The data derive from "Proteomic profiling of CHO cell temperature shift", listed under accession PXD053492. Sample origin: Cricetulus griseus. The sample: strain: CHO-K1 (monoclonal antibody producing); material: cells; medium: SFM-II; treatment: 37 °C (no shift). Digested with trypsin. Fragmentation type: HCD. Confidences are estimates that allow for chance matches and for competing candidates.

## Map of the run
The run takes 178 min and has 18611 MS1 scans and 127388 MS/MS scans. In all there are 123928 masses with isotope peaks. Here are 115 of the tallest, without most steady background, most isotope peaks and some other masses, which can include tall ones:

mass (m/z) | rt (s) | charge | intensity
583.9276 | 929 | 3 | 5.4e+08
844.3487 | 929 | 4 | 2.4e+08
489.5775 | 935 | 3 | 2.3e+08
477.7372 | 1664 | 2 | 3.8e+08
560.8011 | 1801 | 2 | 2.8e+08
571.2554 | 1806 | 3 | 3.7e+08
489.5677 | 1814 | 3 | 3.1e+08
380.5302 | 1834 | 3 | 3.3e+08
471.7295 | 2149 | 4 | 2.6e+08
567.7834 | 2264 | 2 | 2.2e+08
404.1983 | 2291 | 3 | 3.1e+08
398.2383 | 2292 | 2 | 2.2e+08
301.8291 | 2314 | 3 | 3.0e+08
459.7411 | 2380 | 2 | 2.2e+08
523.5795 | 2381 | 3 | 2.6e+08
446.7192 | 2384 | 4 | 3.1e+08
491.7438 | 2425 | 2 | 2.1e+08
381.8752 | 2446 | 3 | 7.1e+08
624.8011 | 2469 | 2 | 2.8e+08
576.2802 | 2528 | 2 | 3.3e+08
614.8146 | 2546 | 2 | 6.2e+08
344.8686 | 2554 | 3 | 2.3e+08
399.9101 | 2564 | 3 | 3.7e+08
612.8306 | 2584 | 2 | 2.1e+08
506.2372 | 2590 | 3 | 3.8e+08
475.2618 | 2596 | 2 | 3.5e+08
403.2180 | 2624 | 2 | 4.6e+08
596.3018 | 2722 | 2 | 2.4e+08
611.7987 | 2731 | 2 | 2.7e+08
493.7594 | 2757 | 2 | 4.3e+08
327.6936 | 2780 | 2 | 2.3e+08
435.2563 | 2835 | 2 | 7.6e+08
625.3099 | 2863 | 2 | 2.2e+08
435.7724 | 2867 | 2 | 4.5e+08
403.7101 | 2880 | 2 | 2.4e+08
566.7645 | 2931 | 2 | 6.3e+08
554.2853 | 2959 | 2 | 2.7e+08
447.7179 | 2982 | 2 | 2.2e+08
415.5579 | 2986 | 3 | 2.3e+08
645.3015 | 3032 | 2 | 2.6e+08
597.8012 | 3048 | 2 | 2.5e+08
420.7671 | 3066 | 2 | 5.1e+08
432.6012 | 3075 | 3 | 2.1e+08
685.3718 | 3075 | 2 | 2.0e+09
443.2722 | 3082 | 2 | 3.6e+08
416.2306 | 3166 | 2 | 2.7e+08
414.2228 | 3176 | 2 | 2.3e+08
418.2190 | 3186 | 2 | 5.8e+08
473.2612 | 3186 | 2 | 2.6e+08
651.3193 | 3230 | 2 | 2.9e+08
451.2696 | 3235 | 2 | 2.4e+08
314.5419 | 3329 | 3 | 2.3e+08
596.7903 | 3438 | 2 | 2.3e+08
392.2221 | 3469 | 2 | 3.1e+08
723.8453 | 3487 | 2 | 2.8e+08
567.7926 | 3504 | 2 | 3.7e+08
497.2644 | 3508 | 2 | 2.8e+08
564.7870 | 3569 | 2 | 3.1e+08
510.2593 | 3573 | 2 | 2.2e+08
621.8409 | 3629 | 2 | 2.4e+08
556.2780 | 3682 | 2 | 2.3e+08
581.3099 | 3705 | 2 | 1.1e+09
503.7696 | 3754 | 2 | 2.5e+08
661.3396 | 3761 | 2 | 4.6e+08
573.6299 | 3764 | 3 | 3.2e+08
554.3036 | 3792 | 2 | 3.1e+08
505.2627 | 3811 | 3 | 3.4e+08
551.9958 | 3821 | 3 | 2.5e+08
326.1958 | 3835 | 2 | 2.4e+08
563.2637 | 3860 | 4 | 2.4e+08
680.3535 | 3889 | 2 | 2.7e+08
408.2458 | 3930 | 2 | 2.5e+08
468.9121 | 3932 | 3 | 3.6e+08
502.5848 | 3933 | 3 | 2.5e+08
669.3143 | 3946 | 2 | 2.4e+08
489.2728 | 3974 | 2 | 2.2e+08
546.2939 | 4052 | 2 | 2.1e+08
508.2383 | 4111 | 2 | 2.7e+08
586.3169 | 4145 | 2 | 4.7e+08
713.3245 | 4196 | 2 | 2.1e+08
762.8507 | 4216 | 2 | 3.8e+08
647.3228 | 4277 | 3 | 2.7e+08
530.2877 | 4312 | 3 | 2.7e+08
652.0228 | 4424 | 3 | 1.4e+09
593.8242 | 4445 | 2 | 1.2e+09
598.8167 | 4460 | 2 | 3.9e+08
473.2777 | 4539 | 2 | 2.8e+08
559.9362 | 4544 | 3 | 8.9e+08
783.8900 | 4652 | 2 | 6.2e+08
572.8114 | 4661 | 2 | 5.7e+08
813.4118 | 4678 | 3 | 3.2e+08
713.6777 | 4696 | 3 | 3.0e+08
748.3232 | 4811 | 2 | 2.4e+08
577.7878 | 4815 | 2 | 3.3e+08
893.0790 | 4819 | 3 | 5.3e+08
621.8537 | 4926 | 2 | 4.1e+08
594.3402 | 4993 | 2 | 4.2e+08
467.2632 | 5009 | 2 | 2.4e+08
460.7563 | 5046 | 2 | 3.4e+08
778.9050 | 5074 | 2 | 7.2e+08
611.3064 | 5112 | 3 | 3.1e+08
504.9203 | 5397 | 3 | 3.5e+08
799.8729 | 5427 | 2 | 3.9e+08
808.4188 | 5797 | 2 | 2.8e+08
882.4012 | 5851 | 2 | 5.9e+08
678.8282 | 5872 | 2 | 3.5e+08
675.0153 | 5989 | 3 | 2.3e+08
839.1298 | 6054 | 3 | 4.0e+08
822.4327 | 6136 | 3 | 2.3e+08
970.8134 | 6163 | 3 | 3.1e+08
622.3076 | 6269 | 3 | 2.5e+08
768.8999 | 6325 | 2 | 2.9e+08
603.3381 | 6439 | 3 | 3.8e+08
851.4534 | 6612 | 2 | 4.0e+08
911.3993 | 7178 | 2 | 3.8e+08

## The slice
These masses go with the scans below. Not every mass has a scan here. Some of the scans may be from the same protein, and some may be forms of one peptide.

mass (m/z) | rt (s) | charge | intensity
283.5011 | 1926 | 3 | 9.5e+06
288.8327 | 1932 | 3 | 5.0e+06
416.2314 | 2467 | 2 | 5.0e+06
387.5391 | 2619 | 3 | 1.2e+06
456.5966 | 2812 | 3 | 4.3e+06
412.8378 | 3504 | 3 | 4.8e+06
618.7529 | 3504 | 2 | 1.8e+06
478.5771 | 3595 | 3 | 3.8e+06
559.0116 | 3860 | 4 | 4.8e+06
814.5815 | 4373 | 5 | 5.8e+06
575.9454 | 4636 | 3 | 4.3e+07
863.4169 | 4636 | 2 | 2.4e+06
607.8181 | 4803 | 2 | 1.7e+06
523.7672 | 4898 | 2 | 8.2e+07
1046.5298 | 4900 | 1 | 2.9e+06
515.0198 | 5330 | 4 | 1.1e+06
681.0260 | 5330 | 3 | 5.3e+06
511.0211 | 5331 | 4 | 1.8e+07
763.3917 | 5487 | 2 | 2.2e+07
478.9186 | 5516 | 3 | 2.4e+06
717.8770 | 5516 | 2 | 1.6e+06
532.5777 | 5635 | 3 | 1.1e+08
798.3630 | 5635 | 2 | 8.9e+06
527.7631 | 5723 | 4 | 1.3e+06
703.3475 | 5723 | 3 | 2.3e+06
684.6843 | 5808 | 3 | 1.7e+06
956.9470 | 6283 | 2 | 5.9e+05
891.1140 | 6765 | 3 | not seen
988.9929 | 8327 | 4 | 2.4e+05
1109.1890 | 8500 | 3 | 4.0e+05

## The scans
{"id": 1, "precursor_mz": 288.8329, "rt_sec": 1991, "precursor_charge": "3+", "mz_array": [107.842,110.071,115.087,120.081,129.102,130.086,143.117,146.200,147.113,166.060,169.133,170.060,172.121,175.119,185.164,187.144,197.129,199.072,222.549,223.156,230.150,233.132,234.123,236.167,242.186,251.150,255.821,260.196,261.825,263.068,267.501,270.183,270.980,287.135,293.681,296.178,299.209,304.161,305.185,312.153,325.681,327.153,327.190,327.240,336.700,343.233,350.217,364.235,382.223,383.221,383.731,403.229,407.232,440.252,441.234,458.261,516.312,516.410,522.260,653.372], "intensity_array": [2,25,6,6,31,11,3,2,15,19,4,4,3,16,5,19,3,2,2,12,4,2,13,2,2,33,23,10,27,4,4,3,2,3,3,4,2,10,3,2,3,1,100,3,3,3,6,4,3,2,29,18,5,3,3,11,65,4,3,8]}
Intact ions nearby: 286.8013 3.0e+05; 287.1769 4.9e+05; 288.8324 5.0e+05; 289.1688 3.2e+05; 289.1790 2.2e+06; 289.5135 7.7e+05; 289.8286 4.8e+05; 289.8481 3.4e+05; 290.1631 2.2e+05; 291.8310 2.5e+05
Best candidate: KTLDM(ox)IK
Match confidence: more likely than not
Competing matches: TIKDM(ox)LK, less likely
The evidence is split between these peptides.
Fragment ions (top candidate): 129.102 -> y1-H2O+, 147.113 -> y1+, 130.086 -> y1-NH3+, 458.261 -> b4+, 260.196 -> y2+, 407.232 -> y3+, 267.501 -> precursor-CH4SO+++, 230.150 -> b2+, 441.234 -> b4-NH3+, 440.252 -> b4-H2O+, 172.121 -> b3++, 343.233 -> b3+, 522.260 -> y4+, 242.186 -> y2-H2O+
Looks chimeric with: VIHLVER (3+, m/z 289.18): 175.119 -> y1+, 304.161 -> y2+, 350.217 -> b3+, 403.229 -> y3+, 516.312 -> y4+, 653.372 -> y5+

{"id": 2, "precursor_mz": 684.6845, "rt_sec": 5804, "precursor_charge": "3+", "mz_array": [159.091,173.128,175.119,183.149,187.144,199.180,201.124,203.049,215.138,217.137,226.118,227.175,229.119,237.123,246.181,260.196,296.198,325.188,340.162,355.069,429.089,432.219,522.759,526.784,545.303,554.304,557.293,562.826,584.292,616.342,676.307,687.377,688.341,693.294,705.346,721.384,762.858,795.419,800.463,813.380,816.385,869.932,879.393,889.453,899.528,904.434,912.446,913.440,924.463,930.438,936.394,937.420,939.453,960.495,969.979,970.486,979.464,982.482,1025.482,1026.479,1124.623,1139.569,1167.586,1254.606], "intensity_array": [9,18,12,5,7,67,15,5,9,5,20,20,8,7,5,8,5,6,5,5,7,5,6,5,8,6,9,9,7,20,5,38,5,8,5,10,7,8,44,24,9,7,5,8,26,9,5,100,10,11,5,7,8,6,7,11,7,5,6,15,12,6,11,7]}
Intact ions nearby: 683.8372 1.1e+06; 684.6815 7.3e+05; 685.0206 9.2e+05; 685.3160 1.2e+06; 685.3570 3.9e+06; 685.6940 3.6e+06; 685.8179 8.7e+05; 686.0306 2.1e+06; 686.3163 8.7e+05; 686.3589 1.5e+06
Best candidate: LISLTDENALAGNEELTVK plus a sodium ion in place of a proton (+21.982 Da), site not determined
Match confidence: highly likely
Fragment ions: 913.440 -> y17++, 199.180 -> a2+, 813.380 -> y15++, 227.175 -> b2+, 970.486 -> y18++ iso1, 904.434 -> y17-H2O++, 889.453 -> y8+, 969.979 -> y18++, 762.858 -> y14++, 869.932 -> y16++, 979.464 -> b9+, 960.495 -> y9+, 705.346 -> y13++, 246.181 -> y2+, 296.198 -> b3-H2O+

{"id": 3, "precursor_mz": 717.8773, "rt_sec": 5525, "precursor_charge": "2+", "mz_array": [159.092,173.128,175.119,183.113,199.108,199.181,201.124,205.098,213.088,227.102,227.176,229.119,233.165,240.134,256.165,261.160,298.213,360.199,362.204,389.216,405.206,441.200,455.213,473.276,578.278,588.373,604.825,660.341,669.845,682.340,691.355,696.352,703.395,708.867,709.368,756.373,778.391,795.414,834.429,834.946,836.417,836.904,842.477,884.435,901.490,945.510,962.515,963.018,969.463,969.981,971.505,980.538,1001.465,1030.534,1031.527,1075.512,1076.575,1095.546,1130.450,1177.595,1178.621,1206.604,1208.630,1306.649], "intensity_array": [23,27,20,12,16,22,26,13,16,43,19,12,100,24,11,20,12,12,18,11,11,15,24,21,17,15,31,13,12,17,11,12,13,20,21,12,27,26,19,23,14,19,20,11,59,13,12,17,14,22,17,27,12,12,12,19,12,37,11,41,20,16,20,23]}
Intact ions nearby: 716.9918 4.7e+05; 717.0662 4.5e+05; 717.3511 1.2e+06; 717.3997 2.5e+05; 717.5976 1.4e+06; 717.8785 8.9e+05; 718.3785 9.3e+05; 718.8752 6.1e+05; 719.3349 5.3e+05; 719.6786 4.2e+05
Best candidate: KEFEPLLNWMK
Match confidence: almost certain
Fragment ions: 901.490 -> y7+, 1177.595 -> y9+, 240.134 -> b2-H2O+, 159.092 -> imm(W), 1306.649 -> y10+, 709.368 -> precursor-NH3++, 708.867 -> precursor-H2O++, 578.278 -> y4+, 971.505 -> b8+, 1030.534 -> y8+, 691.355 -> y5+, 405.206 -> b3+

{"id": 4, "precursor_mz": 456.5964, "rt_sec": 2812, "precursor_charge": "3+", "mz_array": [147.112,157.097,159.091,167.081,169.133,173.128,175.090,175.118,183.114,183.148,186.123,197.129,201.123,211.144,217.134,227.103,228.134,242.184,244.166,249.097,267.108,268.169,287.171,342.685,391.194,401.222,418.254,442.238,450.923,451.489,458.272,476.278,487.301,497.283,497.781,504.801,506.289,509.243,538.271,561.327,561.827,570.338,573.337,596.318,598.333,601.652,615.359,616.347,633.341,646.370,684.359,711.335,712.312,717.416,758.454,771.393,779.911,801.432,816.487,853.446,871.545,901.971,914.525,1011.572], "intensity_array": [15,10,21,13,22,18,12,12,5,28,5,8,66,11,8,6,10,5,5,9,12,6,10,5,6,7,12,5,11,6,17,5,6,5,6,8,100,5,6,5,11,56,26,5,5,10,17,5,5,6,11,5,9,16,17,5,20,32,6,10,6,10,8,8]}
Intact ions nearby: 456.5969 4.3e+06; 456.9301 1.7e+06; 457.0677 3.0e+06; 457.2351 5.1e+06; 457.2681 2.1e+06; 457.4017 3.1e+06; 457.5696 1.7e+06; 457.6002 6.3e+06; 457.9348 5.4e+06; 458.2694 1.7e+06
Best candidate: DIKPIWQRPSK
Match confidence: almost certain
Fragment ions: 506.289 -> y8++, 201.123 -> a2+, 570.338 -> y9++, 801.432 -> y6+, 183.148 -> int. PI-CO, 159.091 -> imm(W), 615.359 -> y5+, 147.112 -> y1+, 418.254 -> y10+++, 450.923 -> precursor-NH3+++, 211.144 -> int. PI, 561.827 -> y9-NH3++, 157.097 -> y3-H2O++, 1011.572 -> y8+, 914.525 -> y7+, 401.222 -> y6++, 487.301 -> y4+, 497.781 -> y8-NH3++, 561.327 -> y9-H2O++, 242.184 -> int. IK, 497.283 -> y8-H2O++, 598.333 -> y5-NH3+

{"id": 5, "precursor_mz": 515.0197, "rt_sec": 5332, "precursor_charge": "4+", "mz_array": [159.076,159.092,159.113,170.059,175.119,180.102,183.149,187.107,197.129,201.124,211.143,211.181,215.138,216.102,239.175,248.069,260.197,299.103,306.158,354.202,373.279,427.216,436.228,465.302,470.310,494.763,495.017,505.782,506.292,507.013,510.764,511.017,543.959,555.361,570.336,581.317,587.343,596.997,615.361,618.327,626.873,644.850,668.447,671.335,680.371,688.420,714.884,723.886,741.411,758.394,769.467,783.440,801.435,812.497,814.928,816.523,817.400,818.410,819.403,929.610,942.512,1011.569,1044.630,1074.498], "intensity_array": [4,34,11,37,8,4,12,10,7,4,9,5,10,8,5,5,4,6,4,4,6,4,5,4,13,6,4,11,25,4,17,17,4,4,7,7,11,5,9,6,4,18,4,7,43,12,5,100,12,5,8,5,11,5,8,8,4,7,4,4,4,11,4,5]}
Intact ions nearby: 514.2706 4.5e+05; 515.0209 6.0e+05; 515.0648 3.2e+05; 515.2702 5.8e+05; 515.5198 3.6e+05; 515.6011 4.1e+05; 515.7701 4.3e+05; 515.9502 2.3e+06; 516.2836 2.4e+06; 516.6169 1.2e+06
Relative to scan 4, the neutral mass is about 689.28 Da heavier. The peaks in common include scan 4's y5+, y6+, y8+, y8++ and y9++.
Best candidate: WELM(ox)NDIKPIWQRPSK
Match confidence: almost certain
Fragment ions: 159.092 -> imm(W), 506.292 -> y8++, 510.764 -> precursor-NH3++++, 511.017 -> precursor-NH3++++ iso1, 741.411 -> y12++, 801.435 -> y6+, 1011.569 -> y8+, 615.361 -> y5+, 814.928 -> y13++, 570.336 -> y9++, 581.317 -> y14+++, 626.873 -> y10++

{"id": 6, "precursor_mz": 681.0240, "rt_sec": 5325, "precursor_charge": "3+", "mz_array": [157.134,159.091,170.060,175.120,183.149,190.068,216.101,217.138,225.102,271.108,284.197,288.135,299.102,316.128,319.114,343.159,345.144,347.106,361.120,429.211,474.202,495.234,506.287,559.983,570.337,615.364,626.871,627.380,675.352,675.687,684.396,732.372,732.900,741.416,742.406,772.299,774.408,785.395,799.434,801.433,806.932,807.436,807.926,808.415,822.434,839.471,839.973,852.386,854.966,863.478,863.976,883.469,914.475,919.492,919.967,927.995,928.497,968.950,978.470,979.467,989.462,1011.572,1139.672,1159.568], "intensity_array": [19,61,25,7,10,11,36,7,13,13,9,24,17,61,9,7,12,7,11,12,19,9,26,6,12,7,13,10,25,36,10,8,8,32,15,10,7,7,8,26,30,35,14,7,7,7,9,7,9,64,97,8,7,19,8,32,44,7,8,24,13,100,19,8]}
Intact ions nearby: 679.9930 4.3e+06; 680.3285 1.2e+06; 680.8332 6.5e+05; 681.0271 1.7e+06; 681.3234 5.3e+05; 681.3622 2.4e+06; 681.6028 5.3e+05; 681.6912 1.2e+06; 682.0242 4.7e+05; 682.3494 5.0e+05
Compared with scan 5, this peptide measures about 16.00 Da lighter. Shared peaks include that scan's y5+, y6+, y8+, y8++, y9++, y10++ and y12++. Moved by the same mass, divided by the ion's charge: that scan's y13++ to 806.932.
Best candidate: WELMNDIKPIWQRPSK
Match confidence: almost certain
Fragment ions: 1011.572 -> y8+, 863.976 -> y14++ iso1, 863.478 -> y14++, 159.091 -> imm(W), 316.128 -> b2+, 928.497 -> y15++ iso1, 675.687 -> precursor-NH3+++ iso1, 807.436 -> y13++ iso1, 927.995 -> y15++, 741.416 -> y12++, 806.932 -> y13++, 506.287 -> y8++, 801.433 -> y6+, 675.352 -> precursor-NH3+++, 288.135 -> a2+, 919.492 -> y15-NH3++, 474.202 -> int. LMND, 1139.672 -> y9+, 626.871 -> y10++, 570.337 -> y9++, 429.211 -> b3+, 684.396 -> y11++, 772.299 -> b6-NH3+, 854.966 -> y14-NH3++, 732.900 -> y12-NH3++, 615.364 -> y5+, 343.159 -> int. NDI

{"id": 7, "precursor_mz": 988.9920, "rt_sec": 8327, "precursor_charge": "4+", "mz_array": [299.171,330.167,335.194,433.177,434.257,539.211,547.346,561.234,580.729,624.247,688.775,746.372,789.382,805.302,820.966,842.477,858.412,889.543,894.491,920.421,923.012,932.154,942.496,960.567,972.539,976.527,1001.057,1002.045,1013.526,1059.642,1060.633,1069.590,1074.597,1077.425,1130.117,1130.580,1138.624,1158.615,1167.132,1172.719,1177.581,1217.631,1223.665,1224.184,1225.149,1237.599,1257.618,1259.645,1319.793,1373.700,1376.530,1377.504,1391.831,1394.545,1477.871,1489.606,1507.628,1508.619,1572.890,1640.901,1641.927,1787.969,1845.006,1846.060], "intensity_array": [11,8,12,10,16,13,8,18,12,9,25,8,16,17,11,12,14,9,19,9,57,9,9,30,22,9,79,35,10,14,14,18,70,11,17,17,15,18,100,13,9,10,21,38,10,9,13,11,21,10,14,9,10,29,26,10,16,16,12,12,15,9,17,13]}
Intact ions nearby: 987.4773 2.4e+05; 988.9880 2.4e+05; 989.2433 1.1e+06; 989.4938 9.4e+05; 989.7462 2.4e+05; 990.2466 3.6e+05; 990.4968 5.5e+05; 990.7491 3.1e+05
Best candidate: MTEAQEDGQSTSELIGQFGVGFYSAFLVADKVIVTSK
Match confidence: almost certain
Fragment ions: 1167.132 -> y22++, 1001.057 -> y19++, 1074.597 -> y20++, 923.012 -> y17++, 960.567 -> y9+, 1394.545 -> b13+, 1477.871 -> y14+, 972.539 -> y18++, 1223.665 -> y23++, 1319.793 -> y12+, 894.491 -> y16++, 561.234 -> b5+, 1158.615 -> y22-NH3++, 1845.006 -> y17+, 1130.117 -> y21-NH3++, 805.302 -> b7+, 434.257 -> y4+, 1508.619 -> b14+ iso1, 1507.628 -> b14+, 1138.624 -> y21++, 1376.530 -> b13-H2O+, 1059.642 -> y10+, 1172.719 -> y11+, 1640.901 -> y15+, 335.194 -> y3+, 299.171 -> int. IGQ, 1077.425 -> b10+, 820.966 -> y15++, 433.177 -> b4+, 1489.606 -> b14-H2O+, 1377.504 -> b13-NH3+, 1787.969 -> y16+, 889.543 -> y8+, 547.346 -> y5+, 330.167 -> int. SEL

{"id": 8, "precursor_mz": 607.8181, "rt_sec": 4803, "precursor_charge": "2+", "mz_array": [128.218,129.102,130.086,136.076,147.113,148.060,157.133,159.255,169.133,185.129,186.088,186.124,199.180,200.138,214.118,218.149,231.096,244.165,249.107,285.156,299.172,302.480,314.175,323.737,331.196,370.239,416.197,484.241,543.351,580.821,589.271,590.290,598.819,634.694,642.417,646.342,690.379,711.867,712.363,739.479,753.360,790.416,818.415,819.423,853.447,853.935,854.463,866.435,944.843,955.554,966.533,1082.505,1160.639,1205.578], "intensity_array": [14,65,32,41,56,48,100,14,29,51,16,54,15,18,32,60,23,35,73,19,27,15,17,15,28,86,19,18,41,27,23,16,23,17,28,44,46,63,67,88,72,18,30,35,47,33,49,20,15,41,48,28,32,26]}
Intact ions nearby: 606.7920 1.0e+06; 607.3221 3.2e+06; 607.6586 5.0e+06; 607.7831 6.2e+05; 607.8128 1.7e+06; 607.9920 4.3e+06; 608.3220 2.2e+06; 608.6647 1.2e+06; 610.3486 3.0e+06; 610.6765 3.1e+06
Best candidate: KGYEVIYLTE
Match confidence: almost certain
Fragment ions: 249.107 -> y2+, 186.124 -> b2+, 148.060 -> y1+, 966.533 -> b8+, 853.447 -> b7+, 690.379 -> b6+, 136.076 -> imm(Y), 231.096 -> y2-H2O+, 598.819 -> precursor-H2O++, 866.435 -> y7+

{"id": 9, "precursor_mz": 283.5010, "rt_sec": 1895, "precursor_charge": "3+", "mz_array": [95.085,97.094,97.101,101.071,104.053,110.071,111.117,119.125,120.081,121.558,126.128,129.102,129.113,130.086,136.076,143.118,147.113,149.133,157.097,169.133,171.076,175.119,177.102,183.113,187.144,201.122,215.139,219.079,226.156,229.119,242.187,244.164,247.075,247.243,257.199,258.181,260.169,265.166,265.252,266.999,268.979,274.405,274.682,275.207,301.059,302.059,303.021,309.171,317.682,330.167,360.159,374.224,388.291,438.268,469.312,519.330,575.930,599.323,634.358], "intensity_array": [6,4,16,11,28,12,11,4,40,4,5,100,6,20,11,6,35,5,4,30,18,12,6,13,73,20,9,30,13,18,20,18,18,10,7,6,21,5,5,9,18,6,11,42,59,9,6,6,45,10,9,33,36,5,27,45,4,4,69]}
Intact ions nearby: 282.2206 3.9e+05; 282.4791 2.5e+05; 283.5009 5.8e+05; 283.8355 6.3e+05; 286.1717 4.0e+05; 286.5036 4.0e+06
Best candidate: TLDMIKK
Match confidence: almost certain
Fragment ions: 129.102 -> y1-H2O+, 187.144 -> a2+, 634.358 -> y5+, 519.330 -> y4+, 317.682 -> y5++, 275.207 -> y2+, 388.291 -> y3+, 147.113 -> y1+, 374.224 -> y6++, 219.079 -> int. DM-CO, 104.053 -> imm(M), 260.169 -> y4++, 201.122 -> int. LD-CO, 242.187 -> int. IK, 130.086 -> y1-NH3+, 229.119 -> int. LD, 247.075 -> int. DM, 330.167 -> b3+, 215.139 -> b2+, 360.159 -> int. LDM, 257.199 -> y2-H2O+, 258.181 -> y2-NH3+, 309.171 -> y5-NH3++

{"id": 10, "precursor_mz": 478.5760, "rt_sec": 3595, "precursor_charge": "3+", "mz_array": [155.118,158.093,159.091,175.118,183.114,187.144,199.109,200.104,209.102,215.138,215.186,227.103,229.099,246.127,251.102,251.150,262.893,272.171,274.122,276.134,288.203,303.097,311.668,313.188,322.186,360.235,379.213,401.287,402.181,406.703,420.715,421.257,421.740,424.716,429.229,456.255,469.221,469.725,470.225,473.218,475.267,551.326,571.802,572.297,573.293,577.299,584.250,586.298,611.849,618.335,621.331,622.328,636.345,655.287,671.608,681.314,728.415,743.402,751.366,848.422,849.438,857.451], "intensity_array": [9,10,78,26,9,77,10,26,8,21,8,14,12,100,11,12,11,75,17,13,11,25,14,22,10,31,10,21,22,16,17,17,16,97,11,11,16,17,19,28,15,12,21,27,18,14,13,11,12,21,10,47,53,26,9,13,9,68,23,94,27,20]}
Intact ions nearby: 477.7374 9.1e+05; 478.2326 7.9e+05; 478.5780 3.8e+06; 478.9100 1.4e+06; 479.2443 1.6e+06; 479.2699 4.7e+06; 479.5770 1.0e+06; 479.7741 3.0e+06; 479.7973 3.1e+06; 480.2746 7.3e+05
Best candidate: C(cam)IQALPEFDGKR
Match confidence: almost certain
Fragment ions: 246.127 -> a2+, 424.716 -> y7++, 848.422 -> y7+, 622.328 -> y5+, 360.235 -> y3+, 473.218 -> b4+, 572.297 -> y10-NH3++, 175.118 -> y1+, 751.366 -> y6+, 402.181 -> b3+, 313.188 -> int. IQA, 571.802 -> y10-H2O++, 274.122 -> b2+, 475.267 -> y4+, 311.668 -> y5++, 586.298 -> b5+, 158.093 -> y1-NH3+

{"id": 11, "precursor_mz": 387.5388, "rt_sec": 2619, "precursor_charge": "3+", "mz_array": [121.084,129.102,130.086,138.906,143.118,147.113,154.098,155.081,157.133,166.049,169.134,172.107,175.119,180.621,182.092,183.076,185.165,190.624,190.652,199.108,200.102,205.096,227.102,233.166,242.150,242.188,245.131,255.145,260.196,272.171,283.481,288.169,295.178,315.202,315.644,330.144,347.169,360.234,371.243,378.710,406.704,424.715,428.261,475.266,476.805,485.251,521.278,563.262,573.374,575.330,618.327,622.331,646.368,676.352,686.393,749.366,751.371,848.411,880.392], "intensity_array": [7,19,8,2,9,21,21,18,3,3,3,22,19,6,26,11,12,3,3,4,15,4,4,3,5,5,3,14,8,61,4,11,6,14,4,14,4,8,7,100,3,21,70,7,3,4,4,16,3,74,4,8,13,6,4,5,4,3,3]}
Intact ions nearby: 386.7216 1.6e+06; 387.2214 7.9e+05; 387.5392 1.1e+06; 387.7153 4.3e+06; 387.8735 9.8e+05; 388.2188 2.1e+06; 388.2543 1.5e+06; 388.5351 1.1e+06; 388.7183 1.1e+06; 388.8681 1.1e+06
Against scan 10, this peptide measures about 273.11 Da lighter. Recurring here: scan 10's y1+, y3+, y4+, y5+, y6+ and y7++. Shifted by that mass: that scan's b4+ to 200.102 (b2+ here).
Best candidate: QALPEFDGKR
Match confidence: almost certain
Fragment ions: 182.092 -> b2-H2O+, 172.107 -> a2+, 424.715 -> y7++, 175.119 -> y1+, 200.102 -> b2+, 183.076 -> b2-NH3+, 622.331 -> y5+, 360.234 -> y3+, 475.266 -> y4+, 180.621 -> y3++, 295.178 -> b3-H2O+, 283.481 -> y7+++, 751.371 -> y6+

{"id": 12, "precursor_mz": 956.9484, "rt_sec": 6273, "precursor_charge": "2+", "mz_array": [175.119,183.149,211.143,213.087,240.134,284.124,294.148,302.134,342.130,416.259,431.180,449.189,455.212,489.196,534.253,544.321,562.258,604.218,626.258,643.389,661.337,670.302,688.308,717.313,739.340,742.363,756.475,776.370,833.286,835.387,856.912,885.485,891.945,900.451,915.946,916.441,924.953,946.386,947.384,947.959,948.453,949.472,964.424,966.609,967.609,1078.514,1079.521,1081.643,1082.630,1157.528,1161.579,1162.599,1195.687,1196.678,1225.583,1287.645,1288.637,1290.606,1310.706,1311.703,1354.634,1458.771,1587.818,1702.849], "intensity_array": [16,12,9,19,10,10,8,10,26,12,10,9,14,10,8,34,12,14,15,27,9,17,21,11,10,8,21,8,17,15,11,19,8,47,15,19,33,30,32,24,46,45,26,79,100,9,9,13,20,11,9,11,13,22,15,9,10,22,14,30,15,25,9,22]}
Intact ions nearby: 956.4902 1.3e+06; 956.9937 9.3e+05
Best candidate: EATEKEFEPLLNW(diox)M(ox)K
Match confidence: highly likely
Fragment ions: 948.453 -> precursor-NH3++, 949.472 -> y7+, 924.953 -> precursor-CH4SO++, 947.384 -> b8-NH3+, 964.424 -> b8+, 947.959 -> precursor-H2O++, 688.308 -> b6+, 885.485 -> y7-CH4SO+, 670.302 -> b6-H2O+, 835.387 -> b7+, 626.258 -> y4+, 1225.583 -> y9+, 1354.634 -> y10+, 562.258 -> y4-CH4SO+, 1157.528 -> b10-NH3+, 856.912 -> y13++, 739.340 -> y5+, 284.124 -> b3-H2O+, 1288.637 -> b11+ iso1, 431.180 -> b4+, 302.134 -> b3+, 1079.521 -> y8+ iso1, 1078.514 -> y8+, 1287.645 -> b11+, 294.148 -> y2+, 534.253 -> int. EKEF

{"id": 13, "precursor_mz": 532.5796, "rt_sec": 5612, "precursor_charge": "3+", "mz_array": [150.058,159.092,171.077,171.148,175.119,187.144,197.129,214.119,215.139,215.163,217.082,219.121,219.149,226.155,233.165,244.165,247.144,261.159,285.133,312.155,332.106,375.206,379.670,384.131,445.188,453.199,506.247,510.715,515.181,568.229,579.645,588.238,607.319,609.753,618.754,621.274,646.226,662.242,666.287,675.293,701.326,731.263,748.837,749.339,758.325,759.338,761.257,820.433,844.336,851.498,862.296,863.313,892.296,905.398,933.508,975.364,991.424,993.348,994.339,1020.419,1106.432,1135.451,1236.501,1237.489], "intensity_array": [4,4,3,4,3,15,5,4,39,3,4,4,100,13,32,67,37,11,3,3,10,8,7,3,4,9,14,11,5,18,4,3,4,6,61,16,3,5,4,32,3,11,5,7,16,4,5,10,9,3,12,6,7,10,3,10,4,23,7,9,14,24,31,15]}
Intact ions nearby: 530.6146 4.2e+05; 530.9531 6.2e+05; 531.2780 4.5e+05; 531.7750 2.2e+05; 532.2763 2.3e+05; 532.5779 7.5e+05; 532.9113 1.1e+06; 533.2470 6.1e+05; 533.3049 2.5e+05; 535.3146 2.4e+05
Best candidate: VFITDDFHDMMPK
Match confidence: almost certain
Fragment ions: 219.149 -> a2+, 244.165 -> y2+, 618.754 -> y10++, 215.139 -> int. IT, 247.144 -> b2+, 675.293 -> y11++, 233.165 -> int. FI-CO, 1236.501 -> y10+, 1135.451 -> y9+, 568.229 -> y9++, 758.325 -> y6+, 621.274 -> y5+, 187.144 -> int. IT-CO, 506.247 -> y4+, 226.155 -> y2-H2O+, 261.159 -> int. FI, 510.715 -> y8++, 332.106 -> int. TDD, 905.398 -> y7+, 1020.419 -> y8+, 453.199 -> y7++, 375.206 -> y3+, 379.670 -> y6++, 749.339 -> y12++ iso1, 609.753 -> y10-H2O++, 748.837 -> y12++, 197.129 -> int. IT-H2O, 666.287 -> y11-H2O++, 217.082 -> int. TD, 285.133 -> int. FH, 384.131 -> int. HDM

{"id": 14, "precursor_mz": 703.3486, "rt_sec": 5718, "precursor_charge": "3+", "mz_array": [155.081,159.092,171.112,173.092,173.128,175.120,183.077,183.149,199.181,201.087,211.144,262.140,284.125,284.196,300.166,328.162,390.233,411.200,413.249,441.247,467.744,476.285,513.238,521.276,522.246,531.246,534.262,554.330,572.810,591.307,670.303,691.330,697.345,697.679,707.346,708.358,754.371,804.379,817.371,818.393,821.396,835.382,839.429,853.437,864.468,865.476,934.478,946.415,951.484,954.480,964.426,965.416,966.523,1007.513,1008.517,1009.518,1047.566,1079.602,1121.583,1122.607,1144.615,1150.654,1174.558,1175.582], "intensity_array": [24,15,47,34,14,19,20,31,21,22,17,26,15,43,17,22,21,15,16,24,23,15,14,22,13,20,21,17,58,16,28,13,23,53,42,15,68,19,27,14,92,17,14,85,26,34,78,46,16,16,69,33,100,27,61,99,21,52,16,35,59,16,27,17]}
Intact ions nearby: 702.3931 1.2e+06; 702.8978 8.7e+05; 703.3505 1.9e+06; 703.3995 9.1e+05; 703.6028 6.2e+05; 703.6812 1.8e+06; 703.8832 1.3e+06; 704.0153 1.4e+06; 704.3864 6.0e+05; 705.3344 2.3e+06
Against scan 12, this peptide measures about 195.14 Da heavier. Shared peaks include that scan's b7+ and b8+. Moved by the same mass, divided by the ion's charge: scan 12's y4+ to 821.396 (y6+ here), y5+ to 934.478 (y7+ here), y7+ to 1144.615 (y9+ here), y13++ to 954.480 (y15++ here).
Best candidate: EATEKEFEPLLNWMKDK
Match confidence: almost certain
Fragment ions: 821.396 -> y6+, 934.478 -> y7+, 964.426 -> b8+, 1144.615 -> y9+, 572.810 -> y9++, 697.679 -> precursor-NH3+++, 946.415 -> b8-H2O+, 707.346 -> y5+, 173.092 -> a2+, 183.149 -> int. PL-CO, 670.303 -> b6-H2O+, 817.371 -> b7-H2O+, 1174.558 -> b10+, 262.140 -> y2+, 697.345 -> precursor-H2O+++, 467.744 -> y7++, 521.276 -> y4+, 201.087 -> b2+, 390.233 -> y3+, 1047.566 -> y8+, 183.077 -> b2-H2O+, 531.246 -> b9++, 804.379 -> y6-NH3+, 835.382 -> b7+, 211.144 -> int. PL, 954.480 -> y15++, 411.200 -> y6++, 284.125 -> b3-H2O+, 159.092 -> imm(W), 839.429 -> y13++
Looks chimeric with: GAAGALLVYDITSR (2+, m/z 703.88): 175.120 -> y1+, 328.162 -> b5+, 441.247 -> b6+, 476.285 -> y4+, 554.330 -> b7+, 591.307 -> y5+, 754.371 -> y6+, 853.437 -> y7+, 966.523 -> y8+, 1079.602 -> y9+

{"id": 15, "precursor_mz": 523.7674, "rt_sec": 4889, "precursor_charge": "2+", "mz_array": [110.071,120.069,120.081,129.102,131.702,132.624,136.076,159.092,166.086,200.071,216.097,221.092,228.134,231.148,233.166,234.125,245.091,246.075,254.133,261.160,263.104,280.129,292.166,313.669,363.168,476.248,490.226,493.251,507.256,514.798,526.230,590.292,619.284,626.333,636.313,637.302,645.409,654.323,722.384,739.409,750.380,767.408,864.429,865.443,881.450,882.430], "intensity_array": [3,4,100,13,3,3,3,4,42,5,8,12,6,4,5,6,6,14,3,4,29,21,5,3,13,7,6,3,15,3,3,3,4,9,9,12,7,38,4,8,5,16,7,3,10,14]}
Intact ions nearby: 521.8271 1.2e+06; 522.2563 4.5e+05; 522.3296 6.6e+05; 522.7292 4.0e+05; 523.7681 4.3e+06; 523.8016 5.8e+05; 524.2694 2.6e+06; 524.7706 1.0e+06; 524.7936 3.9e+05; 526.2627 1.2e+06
Best candidate: KYSQFINF
Match confidence: almost certain
Fragment ions: 120.081 -> imm(F), 166.086 -> y1+, 654.323 -> b5+, 263.104 -> y2-NH3+, 280.129 -> y2+, 767.408 -> b6+, 507.256 -> b4+, 363.168 -> int. SQF, 637.302 -> b5-NH3+, 881.450 -> b7+, 636.313 -> b5-H2O+, 626.333 -> a5+, 216.097 -> int. SQ, 739.409 -> a6+, 476.248 -> int. SQFI, 864.429 -> b7-NH3+, 490.226 -> b4-NH3+, 228.134 -> int. IN, 292.166 -> b2+, 750.380 -> b6-NH3+, 233.166 -> int. FI-CO, 261.160 -> int. FI, 136.076 -> imm(Y), 526.230 -> int. YSQF, 254.133 -> b4++

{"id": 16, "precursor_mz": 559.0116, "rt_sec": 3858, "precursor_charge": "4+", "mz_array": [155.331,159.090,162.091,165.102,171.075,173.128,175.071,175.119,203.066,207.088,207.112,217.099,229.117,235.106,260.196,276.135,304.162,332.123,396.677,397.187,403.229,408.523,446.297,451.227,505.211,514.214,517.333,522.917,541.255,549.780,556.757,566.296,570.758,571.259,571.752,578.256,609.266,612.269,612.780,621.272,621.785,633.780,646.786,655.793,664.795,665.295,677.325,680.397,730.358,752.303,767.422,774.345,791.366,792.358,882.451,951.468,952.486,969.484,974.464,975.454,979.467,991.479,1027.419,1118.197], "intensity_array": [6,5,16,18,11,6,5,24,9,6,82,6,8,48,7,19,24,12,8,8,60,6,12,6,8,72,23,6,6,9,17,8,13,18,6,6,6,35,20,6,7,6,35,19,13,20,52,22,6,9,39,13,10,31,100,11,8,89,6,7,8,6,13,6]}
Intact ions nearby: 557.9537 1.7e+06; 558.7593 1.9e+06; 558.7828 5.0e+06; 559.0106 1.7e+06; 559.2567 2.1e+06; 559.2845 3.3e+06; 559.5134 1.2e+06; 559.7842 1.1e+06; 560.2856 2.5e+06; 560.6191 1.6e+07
Best candidate: FQSSHHSTDITSLDQ(-nh3)YVER
Match confidence: more likely than not
Fragment ions: 514.214 -> b9++, 403.229 -> y3+, 677.325 -> y5+, 612.269 -> b11-H2O++, 792.358 -> y6+, 175.119 -> y1+, 304.162 -> y2+, 665.295 -> b12++ iso1, 655.793 -> b12-H2O++, 276.135 -> b2+, 571.259 -> b10++ iso1, 1027.419 -> b9+, 570.758 -> b10++, 774.345 -> y6-H2O+, 664.795 -> b12++, 396.677 -> y6++, 566.296 -> y4+, 505.211 -> b9-H2O++, 975.454 -> y8-NH3+, 621.272 -> b11++, 974.464 -> y8-H2O+

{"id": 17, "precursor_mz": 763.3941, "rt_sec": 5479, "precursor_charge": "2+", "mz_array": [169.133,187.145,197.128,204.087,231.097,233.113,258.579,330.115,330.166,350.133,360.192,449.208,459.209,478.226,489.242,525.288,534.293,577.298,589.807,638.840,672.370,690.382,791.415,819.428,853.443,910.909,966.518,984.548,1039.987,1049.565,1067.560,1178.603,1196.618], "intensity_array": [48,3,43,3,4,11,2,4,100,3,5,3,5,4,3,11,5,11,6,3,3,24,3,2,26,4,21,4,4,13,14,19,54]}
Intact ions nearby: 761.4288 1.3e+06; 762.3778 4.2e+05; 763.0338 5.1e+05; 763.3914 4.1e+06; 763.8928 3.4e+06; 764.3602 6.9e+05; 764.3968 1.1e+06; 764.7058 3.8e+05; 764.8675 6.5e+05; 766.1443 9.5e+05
Relative to scan 8, the neutral mass is about 311.15 Da heavier. The peaks in common include scan 8's b6+, b7+ and b8+. Moved by the same mass: scan 8's y1+ to 459.209 (y4+ here).
Best candidate: KGYEVIYLTEPVD
Match confidence: almost certain
Fragment ions: 330.166 -> y3+, 1196.618 -> b10+, 169.133 -> int. PV-CO, 197.128 -> int. PV, 853.443 -> b7+, 690.382 -> b6+, 966.518 -> b8+, 1178.603 -> b10-H2O+, 1049.565 -> b9-H2O+, 577.298 -> b5+, 525.288 -> b9-H2O++, 233.113 -> y2+, 589.807 -> b10-H2O++, 534.293 -> b9++, 459.209 -> y4+, 478.226 -> b4+, 231.097 -> int. TE, 672.370 -> b6-H2O+, 350.133 -> int. GYE

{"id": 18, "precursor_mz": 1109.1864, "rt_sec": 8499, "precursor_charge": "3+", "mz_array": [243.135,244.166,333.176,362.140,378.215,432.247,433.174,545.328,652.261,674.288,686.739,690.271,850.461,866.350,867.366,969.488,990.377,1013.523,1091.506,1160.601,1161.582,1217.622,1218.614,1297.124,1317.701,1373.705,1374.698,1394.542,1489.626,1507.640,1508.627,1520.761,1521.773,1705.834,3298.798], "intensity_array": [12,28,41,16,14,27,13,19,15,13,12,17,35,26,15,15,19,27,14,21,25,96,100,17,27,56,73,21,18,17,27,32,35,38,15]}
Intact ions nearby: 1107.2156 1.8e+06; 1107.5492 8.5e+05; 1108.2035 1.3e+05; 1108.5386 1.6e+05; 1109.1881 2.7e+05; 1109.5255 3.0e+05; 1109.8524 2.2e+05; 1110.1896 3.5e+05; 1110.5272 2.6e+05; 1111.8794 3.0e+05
Compared with scan 7, the neutral mass is about 627.40 Da lighter. Shared peaks include that scan's b4+, b13+ and b14+. Moved by the same mass: scan 7's y10+ to 432.247 (y4+ here), y11+ to 545.328 (y5+ here), y14+ to 850.461 (y8+ here), y17+ to 1217.622 (y11+ here).
Best candidate: MTEAQEDGQSTSELIGQFGVGFYSAFLVADK
Match confidence: almost certain
Fragment ions: 1217.622 -> y11+, 1374.698 -> y13+ iso1, 1373.705 -> y13+, 333.176 -> y3+, 1705.834 -> y16+, 850.461 -> y8+, 1521.773 -> y14+ iso1, 1520.761 -> y14+, 1013.523 -> y9+, 432.247 -> y4+, 1394.542 -> b13+, 1160.601 -> y10+, 990.377 -> b9+, 545.328 -> y5+, 1489.626 -> b14-H2O+, 1507.640 -> b14+, 690.271 -> b6+, 362.140 -> b3+, 433.174 -> b4+, 243.135 -> int. EL

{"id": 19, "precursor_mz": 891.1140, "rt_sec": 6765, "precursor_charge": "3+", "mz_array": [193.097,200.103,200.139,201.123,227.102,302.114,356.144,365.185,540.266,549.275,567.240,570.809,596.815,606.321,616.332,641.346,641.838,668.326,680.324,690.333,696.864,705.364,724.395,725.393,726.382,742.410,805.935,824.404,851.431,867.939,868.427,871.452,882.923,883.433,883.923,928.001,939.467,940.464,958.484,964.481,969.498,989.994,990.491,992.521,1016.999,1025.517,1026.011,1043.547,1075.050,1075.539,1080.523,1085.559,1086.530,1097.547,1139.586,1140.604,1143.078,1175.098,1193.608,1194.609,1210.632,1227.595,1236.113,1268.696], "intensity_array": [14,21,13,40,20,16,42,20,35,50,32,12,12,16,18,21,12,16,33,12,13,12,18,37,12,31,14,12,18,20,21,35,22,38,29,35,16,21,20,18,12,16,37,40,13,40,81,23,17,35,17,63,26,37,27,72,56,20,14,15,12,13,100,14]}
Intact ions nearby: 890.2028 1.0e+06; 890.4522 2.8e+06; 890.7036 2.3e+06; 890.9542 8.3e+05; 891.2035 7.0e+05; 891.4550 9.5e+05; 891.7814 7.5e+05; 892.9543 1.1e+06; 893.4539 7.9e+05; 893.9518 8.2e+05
Best candidate: TVWDWELMNDIKPIWQRPSKE
Match confidence: almost certain
Fragment ions: 1236.113 -> y19++, 1140.604 -> y9+, 1085.559 -> y17++, 1143.078 -> y18++, 201.123 -> b2+, 992.521 -> y16++, 1097.547 -> b17-H2O++, 871.452 -> y14++, 928.001 -> y15++, 1043.547 -> y8+, 964.481 -> b15++, 616.332 -> y5+, 805.935 -> y13++, 1268.696 -> y10+, 1227.595 -> y19-NH3++, 570.809 -> y9++, 726.382 -> y6-H2O+

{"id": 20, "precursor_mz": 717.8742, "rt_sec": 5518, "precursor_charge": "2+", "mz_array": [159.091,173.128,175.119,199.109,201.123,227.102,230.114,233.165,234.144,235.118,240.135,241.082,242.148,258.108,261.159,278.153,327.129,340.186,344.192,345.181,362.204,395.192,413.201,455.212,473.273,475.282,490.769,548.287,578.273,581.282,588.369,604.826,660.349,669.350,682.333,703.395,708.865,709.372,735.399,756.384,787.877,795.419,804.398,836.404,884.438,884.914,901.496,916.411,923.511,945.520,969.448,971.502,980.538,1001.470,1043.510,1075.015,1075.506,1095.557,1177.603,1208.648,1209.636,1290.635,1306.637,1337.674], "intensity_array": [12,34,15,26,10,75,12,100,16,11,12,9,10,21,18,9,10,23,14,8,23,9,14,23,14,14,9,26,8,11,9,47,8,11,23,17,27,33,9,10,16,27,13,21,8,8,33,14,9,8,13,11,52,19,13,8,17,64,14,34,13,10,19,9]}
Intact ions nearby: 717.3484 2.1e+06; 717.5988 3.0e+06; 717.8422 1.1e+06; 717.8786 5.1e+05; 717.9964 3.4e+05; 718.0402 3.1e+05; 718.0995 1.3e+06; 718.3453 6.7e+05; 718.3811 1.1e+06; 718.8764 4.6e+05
The same precursor as scan 3 and at about the same time. Shared peaks include scan 3's b8+, y4+, y7+, y9+ and y10+.
Best candidate: KEFEPLLNWMK
Match confidence: more likely than not
Fragment ions: 901.496 -> y7+, 709.372 -> precursor-NH3++, 708.865 -> precursor-H2O++, 1306.637 -> y10+, 1177.603 -> y9+, 159.091 -> imm(W), 240.135 -> b2-H2O+, 971.502 -> b8+, 278.153 -> y2+, 578.273 -> y4+

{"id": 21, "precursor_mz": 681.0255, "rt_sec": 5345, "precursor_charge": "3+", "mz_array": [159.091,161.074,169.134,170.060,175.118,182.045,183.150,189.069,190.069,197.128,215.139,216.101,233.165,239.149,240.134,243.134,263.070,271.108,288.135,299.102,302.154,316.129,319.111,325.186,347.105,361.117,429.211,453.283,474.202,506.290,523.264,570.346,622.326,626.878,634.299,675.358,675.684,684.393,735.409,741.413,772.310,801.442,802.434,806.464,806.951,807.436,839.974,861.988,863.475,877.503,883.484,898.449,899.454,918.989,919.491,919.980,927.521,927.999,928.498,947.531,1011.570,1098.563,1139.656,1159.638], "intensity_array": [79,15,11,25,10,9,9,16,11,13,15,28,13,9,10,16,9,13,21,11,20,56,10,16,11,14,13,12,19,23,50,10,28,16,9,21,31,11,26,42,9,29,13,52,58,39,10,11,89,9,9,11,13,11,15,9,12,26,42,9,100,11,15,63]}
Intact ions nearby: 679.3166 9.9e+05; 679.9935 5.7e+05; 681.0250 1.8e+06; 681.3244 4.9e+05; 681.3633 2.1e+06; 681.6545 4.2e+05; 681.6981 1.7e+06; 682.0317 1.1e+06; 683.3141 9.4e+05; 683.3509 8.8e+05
The same precursor as scan 6 and at about the same time. Recurring here: scan 6's y8++, y9+, y9++, y10++, y11++, y12++, y14++ and y15++.
Best candidate: WELMNDIKPIWQRPSK
Match confidence: almost certain
Fragment ions: 1011.570 -> y8+, 863.475 -> y14++, 159.091 -> imm(W), 316.129 -> b2+, 741.413 -> y12++, 928.498 -> y15++ iso1, 801.442 -> y6+, 927.999 -> y15++, 506.290 -> y8++, 288.135 -> a2+, 675.358 -> precursor-NH3+++, 474.202 -> int. LMND, 243.134 -> int. EL, 626.878 -> y10++, 1139.656 -> y9+, 215.139 -> int. EL-CO, 919.491 -> y15-NH3++, 361.117 -> int. MND, 429.211 -> b3+, 918.989 -> y15-H2O++, 684.393 -> y11++, 570.346 -> y9++

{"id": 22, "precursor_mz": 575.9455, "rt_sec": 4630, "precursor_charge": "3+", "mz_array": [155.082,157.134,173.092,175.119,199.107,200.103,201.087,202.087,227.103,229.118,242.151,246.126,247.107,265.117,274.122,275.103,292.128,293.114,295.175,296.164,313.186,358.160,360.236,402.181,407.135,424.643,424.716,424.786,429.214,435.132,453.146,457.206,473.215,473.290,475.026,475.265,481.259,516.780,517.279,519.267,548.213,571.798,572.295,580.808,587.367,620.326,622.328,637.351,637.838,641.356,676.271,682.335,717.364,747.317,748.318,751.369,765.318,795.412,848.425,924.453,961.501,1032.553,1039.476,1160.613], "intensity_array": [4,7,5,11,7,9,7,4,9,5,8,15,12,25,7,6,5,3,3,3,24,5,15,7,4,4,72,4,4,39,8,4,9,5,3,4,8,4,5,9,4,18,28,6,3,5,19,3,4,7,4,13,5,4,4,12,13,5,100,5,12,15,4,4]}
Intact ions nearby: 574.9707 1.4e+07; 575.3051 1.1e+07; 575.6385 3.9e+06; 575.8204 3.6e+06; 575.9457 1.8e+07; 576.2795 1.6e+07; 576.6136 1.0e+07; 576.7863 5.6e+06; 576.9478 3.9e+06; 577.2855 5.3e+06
Relative to scan 10, this peptide measures about 292.11 Da heavier. Recurring here: scan 10's y1+, y3+, y4+, y5+, y6+, y7+ and y7++. Shifted by that mass: that scan's b4+ to 765.318 (b6+ here).
Best candidate: EYC(cam)IQALPEFDGKR
Match confidence: almost certain
Fragment ions: 848.425 -> y7+, 424.716 -> y7++, 435.132 -> b3-H2O+, 572.295 -> y10-NH3++, 265.117 -> a2+, 313.186 -> int. IQA, 622.328 -> y5+, 571.798 -> y10-H2O++, 1032.553 -> y9+, 246.126 -> int. C(cam)I-CO, 360.236 -> y3+, 765.318 -> b6+, 751.369 -> y6+, 961.501 -> y8+, 175.119 -> y1+, 200.103 -> int. QA, 227.103 -> int. PE, 473.215 -> int. C(cam)IQA, 453.146 -> b3+, 242.151 -> int. IQ, 481.259 -> y8++, 402.181 -> int. C(cam)IQ, 199.107 -> int. PE-CO, 274.122 -> int. C(cam)I, 275.103 -> b2-H2O+, 580.808 -> y10++, 717.364 -> y12++, 676.271 -> b5-H2O+, 548.213 -> b4-H2O+, 1160.613 -> y10+, 747.317 -> b6-H2O+, 516.780 -> y9++, 475.265 -> y4+, 637.351 -> y11++, 293.114 -> b2+

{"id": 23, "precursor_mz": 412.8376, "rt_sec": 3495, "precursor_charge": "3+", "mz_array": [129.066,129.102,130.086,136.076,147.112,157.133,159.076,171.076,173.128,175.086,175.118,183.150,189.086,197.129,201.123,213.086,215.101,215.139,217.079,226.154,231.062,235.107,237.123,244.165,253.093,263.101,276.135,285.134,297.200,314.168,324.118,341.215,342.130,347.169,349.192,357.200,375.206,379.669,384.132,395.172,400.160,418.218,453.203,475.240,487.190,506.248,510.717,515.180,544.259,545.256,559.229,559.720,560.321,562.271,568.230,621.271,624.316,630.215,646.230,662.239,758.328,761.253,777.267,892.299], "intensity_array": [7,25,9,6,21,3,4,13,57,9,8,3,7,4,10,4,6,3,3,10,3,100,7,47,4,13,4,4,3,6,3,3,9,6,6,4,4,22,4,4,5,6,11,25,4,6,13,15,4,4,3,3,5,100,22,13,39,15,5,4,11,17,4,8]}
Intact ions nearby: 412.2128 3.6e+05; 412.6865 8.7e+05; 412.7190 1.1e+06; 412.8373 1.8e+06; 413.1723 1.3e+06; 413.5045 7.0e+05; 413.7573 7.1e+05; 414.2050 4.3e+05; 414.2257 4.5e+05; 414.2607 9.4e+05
Against scan 13, this peptide measures about 359.23 Da lighter. The peaks in common include that scan's y3+, y4+, y5+, y6+, y6++, y7++, y8++ and y9++.
Best candidate: TDDFHDMMPK
Match confidence: almost certain
Fragment ions: 244.165 -> y2+, 129.102 -> y1-H2O+, 379.669 -> y6++, 568.230 -> y9++, 147.112 -> y1+, 621.271 -> y5+, 510.717 -> y8++, 453.203 -> y7++, 758.328 -> y6+, 226.154 -> y2-H2O+, 130.086 -> y1-NH3+, 189.086 -> a2+, 506.248 -> y4+, 400.160 -> int. DFH, 375.206 -> y3+, 384.132 -> int. HDM, 217.079 -> b2+, 559.229 -> y9-H2O++, 559.720 -> y9-NH3++

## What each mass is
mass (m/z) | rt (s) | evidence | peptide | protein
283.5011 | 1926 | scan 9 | TLDMIKK | Hsp90b1
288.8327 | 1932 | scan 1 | KTLDM(ox)IK (uncertain) | Hsp90b1, if the peptide is right
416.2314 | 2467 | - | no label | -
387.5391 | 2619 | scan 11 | QALPEFDGKR | Hsp90b1
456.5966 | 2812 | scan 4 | DIKPIWQRPSK | Hsp90b1
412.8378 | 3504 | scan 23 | TDDFHDMMPK | Hsp90b1
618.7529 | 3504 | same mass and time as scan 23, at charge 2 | TDDFHDMMPK | Hsp90b1
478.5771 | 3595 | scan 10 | C(cam)IQALPEFDGKR | Hsp90b1
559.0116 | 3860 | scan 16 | FQSSHHSTDITSLDQ(-nh3)YVER (uncertain) | Hsp90b1, if the peptide is right
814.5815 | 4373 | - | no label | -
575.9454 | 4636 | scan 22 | EYC(cam)IQALPEFDGKR | Hsp90b1
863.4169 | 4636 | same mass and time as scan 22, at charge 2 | EYC(cam)IQALPEFDGKR | Hsp90b1
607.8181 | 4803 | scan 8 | KGYEVIYLTE | Hsp90b1
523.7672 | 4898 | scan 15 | KYSQFINF | Hsp90b1
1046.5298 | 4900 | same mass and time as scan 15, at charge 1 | KYSQFINF | Hsp90b1
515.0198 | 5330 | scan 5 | WELM(ox)NDIKPIWQRPSK | Hsp90b1
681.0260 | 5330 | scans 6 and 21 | WELMNDIKPIWQRPSK | Hsp90b1
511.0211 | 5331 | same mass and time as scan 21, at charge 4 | WELMNDIKPIWQRPSK | Hsp90b1
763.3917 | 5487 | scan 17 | KGYEVIYLTEPVD | Hsp90b1
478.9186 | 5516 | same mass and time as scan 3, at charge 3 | KEFEPLLNWMK | Hsp90b1
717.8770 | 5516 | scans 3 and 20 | KEFEPLLNWMK | Hsp90b1
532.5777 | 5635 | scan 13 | VFITDDFHDMMPK | Hsp90b1
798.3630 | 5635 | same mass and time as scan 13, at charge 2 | VFITDDFHDMMPK | Hsp90b1
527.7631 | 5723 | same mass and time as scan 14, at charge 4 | EATEKEFEPLLNWMKDK | Hsp90b1
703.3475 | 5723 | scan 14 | EATEKEFEPLLNWMKDK | Hsp90b1
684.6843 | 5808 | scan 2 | LISLTDENALAGNEELTVK with a sodium ion in place of a proton (+21.982 Da) (unlocalised) | Hsp90b1
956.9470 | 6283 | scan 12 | EATEKEFEPLLNW(diox)M(ox)K | Hsp90b1
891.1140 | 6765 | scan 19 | TVWDWELMNDIKPIWQRPSKE | Hsp90b1
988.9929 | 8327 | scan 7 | MTEAQEDGQSTSELIGQFGVGFYSAFLVADKVIVTSK | Hsp90b1
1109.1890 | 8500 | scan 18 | MTEAQEDGQSTSELIGQFGVGFYSAFLVADK | Hsp90b1

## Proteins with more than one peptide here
- Scans 2, 3, 4, 5, 6, 7, 8, 9, 10, 11, 12, 13, 14, 15, 17, 18, 19, 21, 22 and 23: 18 peptides of Endoplasmin (Hsp90b1, G3HQM6). These scans cover residues 117-135, 178-214, 270-277, 329-349, 416-428, 468-474, 561-587 and 609-625 of its 803 residues. Scans 1, 16 and 20 may belong here too.